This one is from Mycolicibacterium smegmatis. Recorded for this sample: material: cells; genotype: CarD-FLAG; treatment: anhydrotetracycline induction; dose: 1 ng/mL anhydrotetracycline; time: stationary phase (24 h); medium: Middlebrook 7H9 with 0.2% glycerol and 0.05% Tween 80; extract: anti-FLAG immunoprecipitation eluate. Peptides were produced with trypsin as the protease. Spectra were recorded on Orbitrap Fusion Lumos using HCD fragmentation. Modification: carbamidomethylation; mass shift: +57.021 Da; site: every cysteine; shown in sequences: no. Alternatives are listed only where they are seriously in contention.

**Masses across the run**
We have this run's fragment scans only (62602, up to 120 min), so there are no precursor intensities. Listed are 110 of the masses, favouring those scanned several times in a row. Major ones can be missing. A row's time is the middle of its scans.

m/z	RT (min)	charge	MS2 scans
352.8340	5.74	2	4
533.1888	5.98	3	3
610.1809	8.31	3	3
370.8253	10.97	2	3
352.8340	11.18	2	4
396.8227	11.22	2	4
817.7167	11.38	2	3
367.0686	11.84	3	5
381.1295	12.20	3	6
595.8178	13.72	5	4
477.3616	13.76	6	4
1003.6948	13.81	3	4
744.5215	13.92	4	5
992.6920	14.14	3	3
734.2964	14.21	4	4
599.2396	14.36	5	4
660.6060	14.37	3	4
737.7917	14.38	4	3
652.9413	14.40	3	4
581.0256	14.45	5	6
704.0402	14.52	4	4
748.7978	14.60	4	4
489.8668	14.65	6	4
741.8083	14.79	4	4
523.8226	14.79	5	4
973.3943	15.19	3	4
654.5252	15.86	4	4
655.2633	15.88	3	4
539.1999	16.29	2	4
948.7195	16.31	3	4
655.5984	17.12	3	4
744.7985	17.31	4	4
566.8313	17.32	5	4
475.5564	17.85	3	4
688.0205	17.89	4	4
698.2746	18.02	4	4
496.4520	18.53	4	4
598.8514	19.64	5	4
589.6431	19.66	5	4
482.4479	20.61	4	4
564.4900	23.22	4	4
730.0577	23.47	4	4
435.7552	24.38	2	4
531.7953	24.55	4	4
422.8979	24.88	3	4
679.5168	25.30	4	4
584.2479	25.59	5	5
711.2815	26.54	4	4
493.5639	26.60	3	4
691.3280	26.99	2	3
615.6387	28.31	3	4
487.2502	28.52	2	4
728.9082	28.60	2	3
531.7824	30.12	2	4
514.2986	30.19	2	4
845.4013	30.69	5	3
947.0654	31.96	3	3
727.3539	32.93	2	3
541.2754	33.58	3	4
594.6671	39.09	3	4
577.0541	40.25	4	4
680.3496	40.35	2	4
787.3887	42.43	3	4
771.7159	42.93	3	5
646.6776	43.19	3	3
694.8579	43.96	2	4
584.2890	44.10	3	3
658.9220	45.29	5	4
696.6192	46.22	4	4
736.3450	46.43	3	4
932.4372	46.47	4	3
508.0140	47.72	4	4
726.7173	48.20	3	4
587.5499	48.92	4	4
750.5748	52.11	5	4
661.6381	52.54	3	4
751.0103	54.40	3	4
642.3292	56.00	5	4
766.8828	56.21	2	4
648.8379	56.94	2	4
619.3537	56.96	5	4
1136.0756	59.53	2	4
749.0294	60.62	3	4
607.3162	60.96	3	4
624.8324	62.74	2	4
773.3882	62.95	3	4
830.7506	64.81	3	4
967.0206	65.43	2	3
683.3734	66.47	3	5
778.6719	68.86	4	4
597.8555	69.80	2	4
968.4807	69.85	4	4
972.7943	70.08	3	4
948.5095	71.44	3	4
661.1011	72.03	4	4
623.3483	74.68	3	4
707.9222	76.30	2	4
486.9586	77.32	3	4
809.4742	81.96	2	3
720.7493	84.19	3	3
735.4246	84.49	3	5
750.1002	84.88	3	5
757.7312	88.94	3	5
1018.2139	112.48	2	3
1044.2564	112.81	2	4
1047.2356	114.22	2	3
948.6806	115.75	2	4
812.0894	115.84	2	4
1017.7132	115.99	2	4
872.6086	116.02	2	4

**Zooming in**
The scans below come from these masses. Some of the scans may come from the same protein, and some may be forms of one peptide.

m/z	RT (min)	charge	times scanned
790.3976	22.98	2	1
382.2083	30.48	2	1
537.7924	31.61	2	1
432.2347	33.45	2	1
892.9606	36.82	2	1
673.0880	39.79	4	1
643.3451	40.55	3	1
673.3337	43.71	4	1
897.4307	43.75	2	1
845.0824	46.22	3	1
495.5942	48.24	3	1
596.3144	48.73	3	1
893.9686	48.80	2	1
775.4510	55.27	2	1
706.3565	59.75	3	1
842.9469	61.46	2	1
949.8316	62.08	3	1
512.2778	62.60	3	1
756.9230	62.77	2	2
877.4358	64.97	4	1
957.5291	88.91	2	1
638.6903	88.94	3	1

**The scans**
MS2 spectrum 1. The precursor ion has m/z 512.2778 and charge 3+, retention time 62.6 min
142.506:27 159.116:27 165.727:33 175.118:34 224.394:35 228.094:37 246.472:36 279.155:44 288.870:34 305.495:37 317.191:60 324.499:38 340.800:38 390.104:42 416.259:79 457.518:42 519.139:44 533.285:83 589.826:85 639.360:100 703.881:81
Likeliest peptide: GAEVLSALGDALVAAR and a sodium ion in place of a proton (+21.982 Da), position not fixed by the fragments
Assignment confidence: low
Peak assignments: y1 = 175.118 | y3 = 317.191 | y4 = 416.259 | y11++ = 533.285 | y12++ = 589.826 | y13++ = 639.360 | y14++ = 703.881

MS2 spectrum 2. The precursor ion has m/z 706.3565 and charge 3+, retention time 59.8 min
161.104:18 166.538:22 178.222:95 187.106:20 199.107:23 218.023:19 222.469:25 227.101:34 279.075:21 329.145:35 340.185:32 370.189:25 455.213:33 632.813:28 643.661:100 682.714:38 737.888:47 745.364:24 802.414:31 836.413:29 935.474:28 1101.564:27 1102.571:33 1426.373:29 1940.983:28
Likeliest peptide: TSPELDPLYADLYDHVLR
Assignment confidence: low
Peak assignments: y10++ = 632.813 | y16+++ = 643.661 | y12++ = 737.888 | y6 = 802.414 | y9 = 1101.564 | y9 isotope = 1102.571

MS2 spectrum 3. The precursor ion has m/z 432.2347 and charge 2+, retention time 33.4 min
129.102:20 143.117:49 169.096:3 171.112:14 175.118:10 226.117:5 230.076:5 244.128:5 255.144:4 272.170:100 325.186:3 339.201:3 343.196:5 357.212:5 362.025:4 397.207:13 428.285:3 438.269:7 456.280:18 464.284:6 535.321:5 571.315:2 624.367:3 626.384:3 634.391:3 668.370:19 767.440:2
Likeliest peptide: DNVAFGLK
Assignment confidence: high
Peak assignments: y1-H2O = 129.102 | b2 = 230.076 | y4 = 464.284 | y5 = 535.321 | y6 = 634.391

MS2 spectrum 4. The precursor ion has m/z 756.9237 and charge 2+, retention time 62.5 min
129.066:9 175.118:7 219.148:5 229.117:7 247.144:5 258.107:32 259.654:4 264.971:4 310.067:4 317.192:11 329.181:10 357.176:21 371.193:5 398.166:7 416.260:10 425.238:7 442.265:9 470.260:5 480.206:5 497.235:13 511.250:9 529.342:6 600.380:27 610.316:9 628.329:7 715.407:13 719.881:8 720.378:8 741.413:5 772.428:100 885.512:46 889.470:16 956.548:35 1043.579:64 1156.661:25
Likeliest peptide: GAEVLSALGDALVAAR
Assignment confidence: very high
Peak assignments: b2 = 129.066 | y1 = 175.118 | int. EV = 229.117 | b3 = 258.107 | y3 = 317.192 | a4 = 329.181 | b4 = 357.176 | y4 = 416.260 | a5 = 442.265 | b5 = 470.260 | y5 = 529.342 | y6 = 600.380 | b7-H2O = 610.316 | b7 = 628.329 | y7 = 715.407 | b8 = 741.413 | y8 = 772.428 | y9 = 885.512 | y10 = 956.548 | y11 = 1043.579 | y12 = 1156.661

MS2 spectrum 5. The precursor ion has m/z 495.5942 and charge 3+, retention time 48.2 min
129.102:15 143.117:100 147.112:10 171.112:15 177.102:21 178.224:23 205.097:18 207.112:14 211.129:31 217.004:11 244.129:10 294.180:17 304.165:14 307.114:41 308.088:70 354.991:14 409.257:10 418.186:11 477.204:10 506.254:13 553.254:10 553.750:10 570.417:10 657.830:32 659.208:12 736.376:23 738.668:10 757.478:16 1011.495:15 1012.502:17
Likeliest peptide: GIGFVFQHYAAFK
Assignment confidence: high
Peak assignments: y1-H2O = 129.102 | a2 = 143.117 | y1 = 147.112 | b2 = 171.112 | y2 = 294.180 | int. GFV = 304.165 | y8++ = 506.254 | y11++ = 657.830 | y6 = 736.376 | y8 = 1011.495 | y8 isotope = 1012.502

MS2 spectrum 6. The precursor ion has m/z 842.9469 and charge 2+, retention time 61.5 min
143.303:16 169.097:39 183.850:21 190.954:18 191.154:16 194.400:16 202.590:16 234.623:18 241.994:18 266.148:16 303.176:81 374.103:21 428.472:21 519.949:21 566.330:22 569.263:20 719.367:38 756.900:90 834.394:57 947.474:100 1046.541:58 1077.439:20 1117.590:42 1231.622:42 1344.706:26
Likeliest peptide: ATPALNAVLDSLTDQR
Assignment confidence: very high
Peak assignments: int. PA = 169.097 | y2 = 303.176 | int. PALNAV = 566.330 | y6 = 719.367 | y14++ = 756.900 | y7 = 834.394 | y8 = 947.474 | y9 = 1046.541 | y10 = 1117.590 | y11 = 1231.622 | y12 = 1344.706

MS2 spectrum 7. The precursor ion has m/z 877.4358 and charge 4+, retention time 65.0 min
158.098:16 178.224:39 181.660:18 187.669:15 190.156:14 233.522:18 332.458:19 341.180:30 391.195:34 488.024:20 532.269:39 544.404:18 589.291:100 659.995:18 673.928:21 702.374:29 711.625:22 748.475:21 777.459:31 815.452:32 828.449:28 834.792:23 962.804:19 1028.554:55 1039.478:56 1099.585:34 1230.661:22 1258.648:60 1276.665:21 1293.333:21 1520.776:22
Likeliest peptide: GANKHYGDFAALDNIDFEVPSGSLTALLGPSGSGK isolated at M+1
Assignment confidence: low
Peak assignments: int. VPSG = 341.180 | y6 = 532.269 | y7 = 589.291 | y8 = 702.374 | y9 = 815.452 | b19++ = 1039.478 | y26++ = 1258.648

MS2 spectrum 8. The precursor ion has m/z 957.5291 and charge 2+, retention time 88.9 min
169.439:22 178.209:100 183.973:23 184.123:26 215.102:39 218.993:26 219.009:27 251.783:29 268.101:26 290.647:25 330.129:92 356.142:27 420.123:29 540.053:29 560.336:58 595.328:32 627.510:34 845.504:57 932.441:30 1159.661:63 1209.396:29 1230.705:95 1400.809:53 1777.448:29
Likeliest peptide: DVDLAGLANSLATLSGGLVK
Assignment confidence: high
Peak assignments: b2 = 215.102 | b3 = 330.129 | y6 = 560.336 | y9 = 845.504 | y12 = 1159.661 | y13 = 1230.705 | y15 = 1400.809

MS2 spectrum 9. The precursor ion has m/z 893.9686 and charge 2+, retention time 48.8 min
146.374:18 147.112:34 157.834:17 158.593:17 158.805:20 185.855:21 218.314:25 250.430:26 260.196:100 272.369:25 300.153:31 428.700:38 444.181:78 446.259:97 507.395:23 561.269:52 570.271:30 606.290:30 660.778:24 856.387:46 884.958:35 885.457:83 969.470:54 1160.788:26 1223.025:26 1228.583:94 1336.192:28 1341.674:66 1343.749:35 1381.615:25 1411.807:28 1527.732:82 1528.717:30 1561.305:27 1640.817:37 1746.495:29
Likeliest peptide: RGDDIANNLTSAIGELK
Assignment confidence: high
Peak assignments: y1 = 147.112 | y2 = 260.196 | int. DIA = 300.153 | b8++ = 428.700 | b4 = 444.181 | y4 = 446.259 | b11-H2O++ = 570.271 | b12-NH3++ = 606.290 | b8 = 856.387 | parent-H2O++ = 884.958 | parent-NH3++ = 885.457 | b9 = 969.470 | b12 = 1228.583 | b13 = 1341.674 | y13 = 1343.749 | b15 = 1527.732 | b16 = 1640.817

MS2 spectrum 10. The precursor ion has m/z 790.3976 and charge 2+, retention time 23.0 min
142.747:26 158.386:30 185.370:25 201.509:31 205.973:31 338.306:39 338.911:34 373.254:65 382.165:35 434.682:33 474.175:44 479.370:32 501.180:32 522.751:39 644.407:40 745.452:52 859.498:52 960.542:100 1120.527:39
Likeliest peptide: SDTSTQTNTSAIVVR
Assignment confidence: high
Peak assignments: y3 = 373.254 | b5-H2O = 474.175 | y6 = 644.407 | y7 = 745.452 | y8 = 859.498 | y9 = 960.542

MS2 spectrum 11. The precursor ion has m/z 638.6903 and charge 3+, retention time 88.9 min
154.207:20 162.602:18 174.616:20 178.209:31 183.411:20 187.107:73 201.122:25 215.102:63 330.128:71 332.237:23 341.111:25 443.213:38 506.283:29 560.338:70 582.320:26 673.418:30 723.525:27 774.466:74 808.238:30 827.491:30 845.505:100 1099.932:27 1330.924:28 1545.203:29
The same neutral mass as scan 8, in a different charge state and at about the same time. Shared peaks include scan 8's b2, b3, y6 and y9.
Likeliest peptide: DVDLAGLANSLATLSGGLVK
Assignment confidence: high
Peak assignments: a2 = 187.107 | int. SL = 201.122 | b2 = 215.102 | b3 = 330.128 | b4 = 443.213 | y6 = 560.338 | y7 = 673.418 | y8 = 774.466 | y9-H2O = 827.491 | y9 = 845.505

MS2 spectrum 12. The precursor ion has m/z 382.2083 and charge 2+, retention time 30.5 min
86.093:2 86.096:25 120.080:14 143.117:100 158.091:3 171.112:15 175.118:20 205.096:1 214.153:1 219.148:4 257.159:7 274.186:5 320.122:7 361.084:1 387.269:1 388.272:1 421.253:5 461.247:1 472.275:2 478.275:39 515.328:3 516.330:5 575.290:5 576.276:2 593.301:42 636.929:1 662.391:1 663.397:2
Likeliest peptide: GLDGFVR
Assignment confidence: very high
Peak assignments: Imm-L/I = 86.096 | Imm-F = 120.080 | a2 = 143.117 | y1-NH3 = 158.091 | b2 = 171.112 | y1 = 175.118 | int. GF = 205.096 | y2-NH3 = 257.159 | y2 = 274.186 | int. DGF = 320.122 | y3 = 421.253 | y4-NH3 = 461.247 | y4 = 478.275 | y5-H2O = 575.290 | y5-NH3 = 576.276 | y5 = 593.301

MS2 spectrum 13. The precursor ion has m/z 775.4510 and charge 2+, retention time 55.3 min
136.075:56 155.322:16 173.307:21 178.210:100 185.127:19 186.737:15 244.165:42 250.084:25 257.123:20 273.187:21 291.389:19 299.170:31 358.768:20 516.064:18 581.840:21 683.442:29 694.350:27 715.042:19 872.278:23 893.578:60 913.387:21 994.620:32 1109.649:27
Likeliest peptide: ALNAADTPIPALAALK
Assignment confidence: high
Peak assignments: b2 = 185.127 | int. NAA = 257.123 | b3 = 299.170 | y12-H2O++ = 581.840 | y7 = 683.442 | y9 = 893.578 | y10 = 994.620 | y11 = 1109.649

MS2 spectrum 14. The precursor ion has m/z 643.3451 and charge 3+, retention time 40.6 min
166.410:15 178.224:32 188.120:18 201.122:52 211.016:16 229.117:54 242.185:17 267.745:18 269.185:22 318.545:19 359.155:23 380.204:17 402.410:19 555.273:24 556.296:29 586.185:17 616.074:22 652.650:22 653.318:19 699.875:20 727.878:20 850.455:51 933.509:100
Likeliest peptide: VELTSAASHVPFTAQITR
Assignment confidence: low
Peak assignments: a2 = 201.122 | b2 = 229.117 | y13++ = 699.875 | y16++ = 850.455 | y8 = 933.509

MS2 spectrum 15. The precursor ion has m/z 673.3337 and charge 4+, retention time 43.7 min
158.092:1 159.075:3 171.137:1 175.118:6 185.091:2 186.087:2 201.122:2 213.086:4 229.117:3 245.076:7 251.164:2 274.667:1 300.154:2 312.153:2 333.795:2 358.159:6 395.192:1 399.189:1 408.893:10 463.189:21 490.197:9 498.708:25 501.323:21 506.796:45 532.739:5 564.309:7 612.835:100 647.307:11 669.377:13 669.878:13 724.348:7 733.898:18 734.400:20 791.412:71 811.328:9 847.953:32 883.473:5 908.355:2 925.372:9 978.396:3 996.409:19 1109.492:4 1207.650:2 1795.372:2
Likeliest peptide: ASN[+0.9840]GHSAGQNAIDELPDISPVDGIRR
Assignment confidence: moderate
Peak assignments: y1-NH3 = 158.092 | b2 = 159.075 | y1 = 175.118 | int. SP = 185.091 | int. GQ = 186.087 | int. IS = 201.122 | int. PD = 213.086 | int. ID = 229.117 | int. DE = 245.076 | y4++ = 251.164 | int. AID = 300.154 | int. PVD = 312.153 | int. IDE = 358.159 | y11+++ = 408.893 | b10++ = 463.189 | b11-NH3++ = 490.197 | b11++ = 498.708 | y4 = 501.323 | y9++ = 506.796 | y10++ = 564.309 | y11++ = 612.835 | y12++ = 669.377 | y12++ isotope = 669.878 | y13++ = 733.898 | y13++ isotope = 734.400 | y14++ = 791.412 | b9 = 811.328 | y15++ = 847.953 | y16++ = 883.473 | b10 = 925.372 | b11-H2O = 978.396 | b11 = 996.409 | b12 = 1109.492

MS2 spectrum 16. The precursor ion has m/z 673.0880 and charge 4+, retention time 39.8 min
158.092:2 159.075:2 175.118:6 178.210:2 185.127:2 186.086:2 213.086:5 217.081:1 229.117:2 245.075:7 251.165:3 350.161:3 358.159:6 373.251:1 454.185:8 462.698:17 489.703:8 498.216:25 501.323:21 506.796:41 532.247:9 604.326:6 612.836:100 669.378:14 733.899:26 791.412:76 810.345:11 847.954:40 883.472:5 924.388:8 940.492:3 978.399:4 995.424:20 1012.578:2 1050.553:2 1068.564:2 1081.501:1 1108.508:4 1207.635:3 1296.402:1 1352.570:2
Likeliest peptide: ASNGHSAGQNAIDELPDISPVDGIRR
Assignment confidence: high
Peak assignments: y1-NH3 = 158.092 | b2 = 159.075 | y1 = 175.118 | int. AI = 185.127 | int. GQ = 186.086 | int. PD = 213.086 | int. DE-CO = 217.081 | int. ID = 229.117 | int. DE = 245.075 | y4++ = 251.165 | int. IDE = 358.159 | b10-NH3++ = 454.185 | b10++ = 462.698 | b11-NH3++ = 489.703 | b11++ = 498.216 | y4 = 501.323 | y9++ = 506.796 | y11-NH3++ = 604.326 | y11++ = 612.836 | y12++ = 669.378 | y13++ = 733.899 | y14++ = 791.412 | b9 = 810.345 | y15++ = 847.954 | y16++ = 883.472 | b10 = 924.388 | y17++ = 940.492 | b11-NH3 = 978.399 | b11 = 995.424 | y9 = 1012.578 | b12 = 1108.508 | y11-NH3 = 1207.635 | b14 = 1352.570

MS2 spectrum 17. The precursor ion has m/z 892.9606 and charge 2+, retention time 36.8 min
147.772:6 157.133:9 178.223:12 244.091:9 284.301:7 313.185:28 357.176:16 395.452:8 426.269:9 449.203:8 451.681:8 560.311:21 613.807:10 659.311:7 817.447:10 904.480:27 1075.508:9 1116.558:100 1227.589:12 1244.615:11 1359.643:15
Likeliest peptide: AIAGLDQPDSGTVTINGR
Assignment confidence: high
Peak assignments: a2 = 157.133 | int. DQ = 244.091 | b4 = 313.185 | int. LDQ = 357.176 | b5 = 426.269 | y5 = 560.311 | y12-H2O++ = 613.807 | y8 = 817.447 | y9 = 904.480 | y11 = 1116.558 | y12-NH3 = 1227.589 | y12 = 1244.615 | y13 = 1359.643

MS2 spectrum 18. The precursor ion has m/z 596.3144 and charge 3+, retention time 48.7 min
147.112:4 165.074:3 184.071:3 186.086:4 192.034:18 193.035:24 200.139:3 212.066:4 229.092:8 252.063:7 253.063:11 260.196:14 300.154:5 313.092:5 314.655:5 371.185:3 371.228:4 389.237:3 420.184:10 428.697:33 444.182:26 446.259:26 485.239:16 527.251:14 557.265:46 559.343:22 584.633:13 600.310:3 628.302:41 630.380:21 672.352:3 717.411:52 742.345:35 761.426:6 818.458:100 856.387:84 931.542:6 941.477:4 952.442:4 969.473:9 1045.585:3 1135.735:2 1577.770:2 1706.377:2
Same neutral mass as scan 9, at another charge and at about the same time. Shared peaks include scan 9's b4, b8, b8++, b9, y1, y2 and y4.
Likeliest peptide: RGDDIANNLTSAIGELK
Assignment confidence: very high
Peak assignments: y1 = 147.112 | int. AN = 186.086 | int. NN = 229.092 | y2 = 260.196 | int. DIA = 300.154 | b6++ = 314.655 | y3-H2O = 371.228 | y3 = 389.237 | b8-NH3++ = 420.184 | b8++ = 428.697 | b4 = 444.182 | y4 = 446.259 | b9++ = 485.239 | b10-NH3++ = 527.251 | b5 = 557.265 | y5 = 559.343 | a6 = 600.310 | b6 = 628.302 | y6 = 630.380 | y7 = 717.411 | b7 = 742.345 | y8 = 818.458 | b8 = 856.387 | y9 = 931.542 | a9 = 941.477 | b9-NH3 = 952.442 | b9 = 969.473 | y10 = 1045.585

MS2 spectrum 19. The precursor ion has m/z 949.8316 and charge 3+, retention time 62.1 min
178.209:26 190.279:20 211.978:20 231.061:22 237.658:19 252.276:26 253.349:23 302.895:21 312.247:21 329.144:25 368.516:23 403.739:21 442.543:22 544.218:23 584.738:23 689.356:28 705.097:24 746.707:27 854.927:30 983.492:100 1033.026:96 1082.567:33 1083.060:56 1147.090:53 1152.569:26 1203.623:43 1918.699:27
Likeliest peptide: VDNLLEVVGLSGFQTRYPNQLSGGQR
Assignment confidence: high
Peak assignments: b3 = 329.144 | y15++ = 854.927 | y18++ = 983.492 | y19++ = 1033.026 | y20++ = 1082.567 | y20++ isotope = 1083.060 | y21++ = 1147.090 | y22++ = 1203.623

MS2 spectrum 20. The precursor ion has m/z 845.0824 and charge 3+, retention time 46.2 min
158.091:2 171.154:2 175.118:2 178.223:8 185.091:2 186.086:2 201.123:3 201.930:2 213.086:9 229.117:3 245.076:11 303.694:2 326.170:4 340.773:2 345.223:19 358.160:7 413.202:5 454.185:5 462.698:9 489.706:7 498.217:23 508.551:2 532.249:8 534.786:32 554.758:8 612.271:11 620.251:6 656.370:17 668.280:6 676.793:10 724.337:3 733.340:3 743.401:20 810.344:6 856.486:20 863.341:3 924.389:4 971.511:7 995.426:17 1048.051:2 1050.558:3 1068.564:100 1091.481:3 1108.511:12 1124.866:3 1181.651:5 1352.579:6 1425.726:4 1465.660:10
Against scan 16, the neutral mass is about 156.10 Da lighter. Recurring here: that scan's b9, b10, b10++, b11, b11++, b12, b14 and y1. Moved by the same mass, divided by the ion's charge: scan 16's y4 to 345.223 (y3 here), y9 to 856.486 (y8 here), y11++ to 534.786 (y10++ here).
Likeliest peptide: ASNGHSAGQNAIDELPDISPVDGIR
Assignment confidence: very high
Peak assignments: y1-NH3 = 158.091 | y1 = 175.118 | int. SP = 185.091 | int. GQ = 186.086 | int. IS = 201.123 | int. PD = 213.086 | int. ID = 229.117 | int. DE = 245.076 | int. LPD = 326.170 | y3 = 345.223 | int. IDE = 358.160 | int. PDIS = 413.202 | b10-NH3++ = 454.185 | b10++ = 462.698 | b11-NH3++ = 489.706 | b11++ = 498.217 | y10++ = 534.786 | b12++ = 554.758 | b13++ = 612.271 | y6 = 656.370 | b14-NH3++ = 668.280 | b14++ = 676.793 | b15++ = 733.340 | y7 = 743.401 | b9 = 810.344 | y8 = 856.486 | b10 = 924.389 | y9 = 971.511 | b11 = 995.426 | y10-H2O = 1050.558 | y10 = 1068.564 | b12-NH3 = 1091.481 | b12 = 1108.511 | y11 = 1181.651 | b14 = 1352.579 | y13 = 1425.726 | b15 = 1465.660

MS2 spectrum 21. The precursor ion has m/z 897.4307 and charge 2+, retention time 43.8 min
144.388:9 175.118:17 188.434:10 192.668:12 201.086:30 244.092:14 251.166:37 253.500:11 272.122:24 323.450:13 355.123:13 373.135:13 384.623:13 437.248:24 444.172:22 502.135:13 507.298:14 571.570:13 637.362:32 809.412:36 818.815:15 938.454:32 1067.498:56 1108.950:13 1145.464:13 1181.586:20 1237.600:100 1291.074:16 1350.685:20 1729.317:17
Likeliest peptide: GDAEALGLEEGDTVYVR
Assignment confidence: very high
Peak assignments: y1 = 175.118 | int. AE = 201.086 | b3 = 244.092 | int. AEA = 272.122 | b4-H2O = 355.123 | b4 = 373.135 | y3 = 437.248 | b5 = 444.172 | y5 = 637.362 | y7 = 809.412 | y8 = 938.454 | y9 = 1067.498 | y11 = 1237.600 | y12 = 1350.685

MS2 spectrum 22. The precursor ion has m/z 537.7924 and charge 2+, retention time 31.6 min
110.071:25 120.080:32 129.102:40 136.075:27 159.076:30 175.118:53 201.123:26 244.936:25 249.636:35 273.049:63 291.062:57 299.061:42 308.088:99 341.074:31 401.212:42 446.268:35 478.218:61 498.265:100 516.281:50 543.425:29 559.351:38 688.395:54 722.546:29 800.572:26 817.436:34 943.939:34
Likeliest peptide: SAVEELVATR
Assignment confidence: very high
Peak assignments: b2 = 159.076 | y1 = 175.118 | y4 = 446.268 | y5 = 559.351 | y6 = 688.395 | y7 = 817.436

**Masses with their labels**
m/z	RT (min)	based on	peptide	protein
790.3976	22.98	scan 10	SDTSTQTNTSAIVVR	cysA
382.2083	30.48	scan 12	GLDGFVR	DUF1641 domain-containing protein (I7FAU4)
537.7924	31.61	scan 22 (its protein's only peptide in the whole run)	SAVEELVATR	Uncharacterized protein (I7FCU2) (rests on one peptide)
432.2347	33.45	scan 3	DNVAFGLK	cysA
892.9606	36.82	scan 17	AIAGLDQPDSGTVTINGR	cysA
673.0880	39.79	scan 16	ASNGHSAGQNAIDELPDISPVDGIRR	DUF1641 domain-containing protein (I7FAU4)
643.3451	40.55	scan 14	VELTSAASHVPFTAQITR (uncertain)	cysA, if the peptide is right
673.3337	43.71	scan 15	ASN[+0.9840]GHSAGQNAIDELPDISPVDGIRR (uncertain)	DUF1641 domain-containing protein (I7FAU4), if the peptide is right
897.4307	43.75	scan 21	GDAEALGLEEGDTVYVR	cysA
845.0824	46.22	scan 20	ASNGHSAGQNAIDELPDISPVDGIR	DUF1641 domain-containing protein (I7FAU4)
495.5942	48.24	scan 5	GIGFVFQHYAAFK	cysA
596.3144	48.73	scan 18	RGDDIANNLTSAIGELK	DUF1641 domain-containing protein (I7FAU4)
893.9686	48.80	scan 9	RGDDIANNLTSAIGELK	DUF1641 domain-containing protein (I7FAU4)
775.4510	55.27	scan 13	ALNAADTPIPALAALK	DUF1641 domain-containing protein (I7FAU4)
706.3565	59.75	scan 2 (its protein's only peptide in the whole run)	TSPELDPLYADLYDHVLR (uncertain)	Mg2 transporter protein CorA family protein (I7G2H4), if the peptide is right (rests on one peptide)
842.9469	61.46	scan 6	ATPALNAVLDSLTDQR	DUF1641 domain-containing protein (I7FAU4)
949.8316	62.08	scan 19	VDNLLEVVGLSGFQTRYPNQLSGGQR	cysA
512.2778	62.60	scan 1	GAEVLSALGDALVAAR with a sodium ion in place of a proton (+21.982 Da) (unlocalised) (only a guess)	DUF1641 domain-containing protein (I7FAU4), if the peptide is right
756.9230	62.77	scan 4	GAEVLSALGDALVAAR	DUF1641 domain-containing protein (I7FAU4)
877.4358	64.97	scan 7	GANKHYGDFAALDNIDFEVPSGSLTALLGPSGSGK isolated at M+1 (uncertain)	cysA, if the peptide is right
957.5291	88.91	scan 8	DVDLAGLANSLATLSGGLVK	DUF1641 domain-containing protein (I7FAU4)
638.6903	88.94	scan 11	DVDLAGLANSLATLSGGLVK	DUF1641 domain-containing protein (I7FAU4)

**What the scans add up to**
- Scans 3, 5, 10, 17, 19 and 21: 6 peptides of Sulfate ABC transporter, ATP-binding protein (cysA, A0R0W4). These scans cover residues 2-16, 57-74, 85-97, 103-110, 123-148 and 316-332 of its 361 residues. Scans 7 and 14 may belong here too.
- Scans 4, 6, 8, 9, 11, 12, 13, 16, 18 and 20: 8 peptides of DUF1641 domain-containing protein (MSMEI_2205, I7FAU4). These scans cover residues 14-39 and 66-157 of its 201 residues. Scans 1 and 15 may belong here too.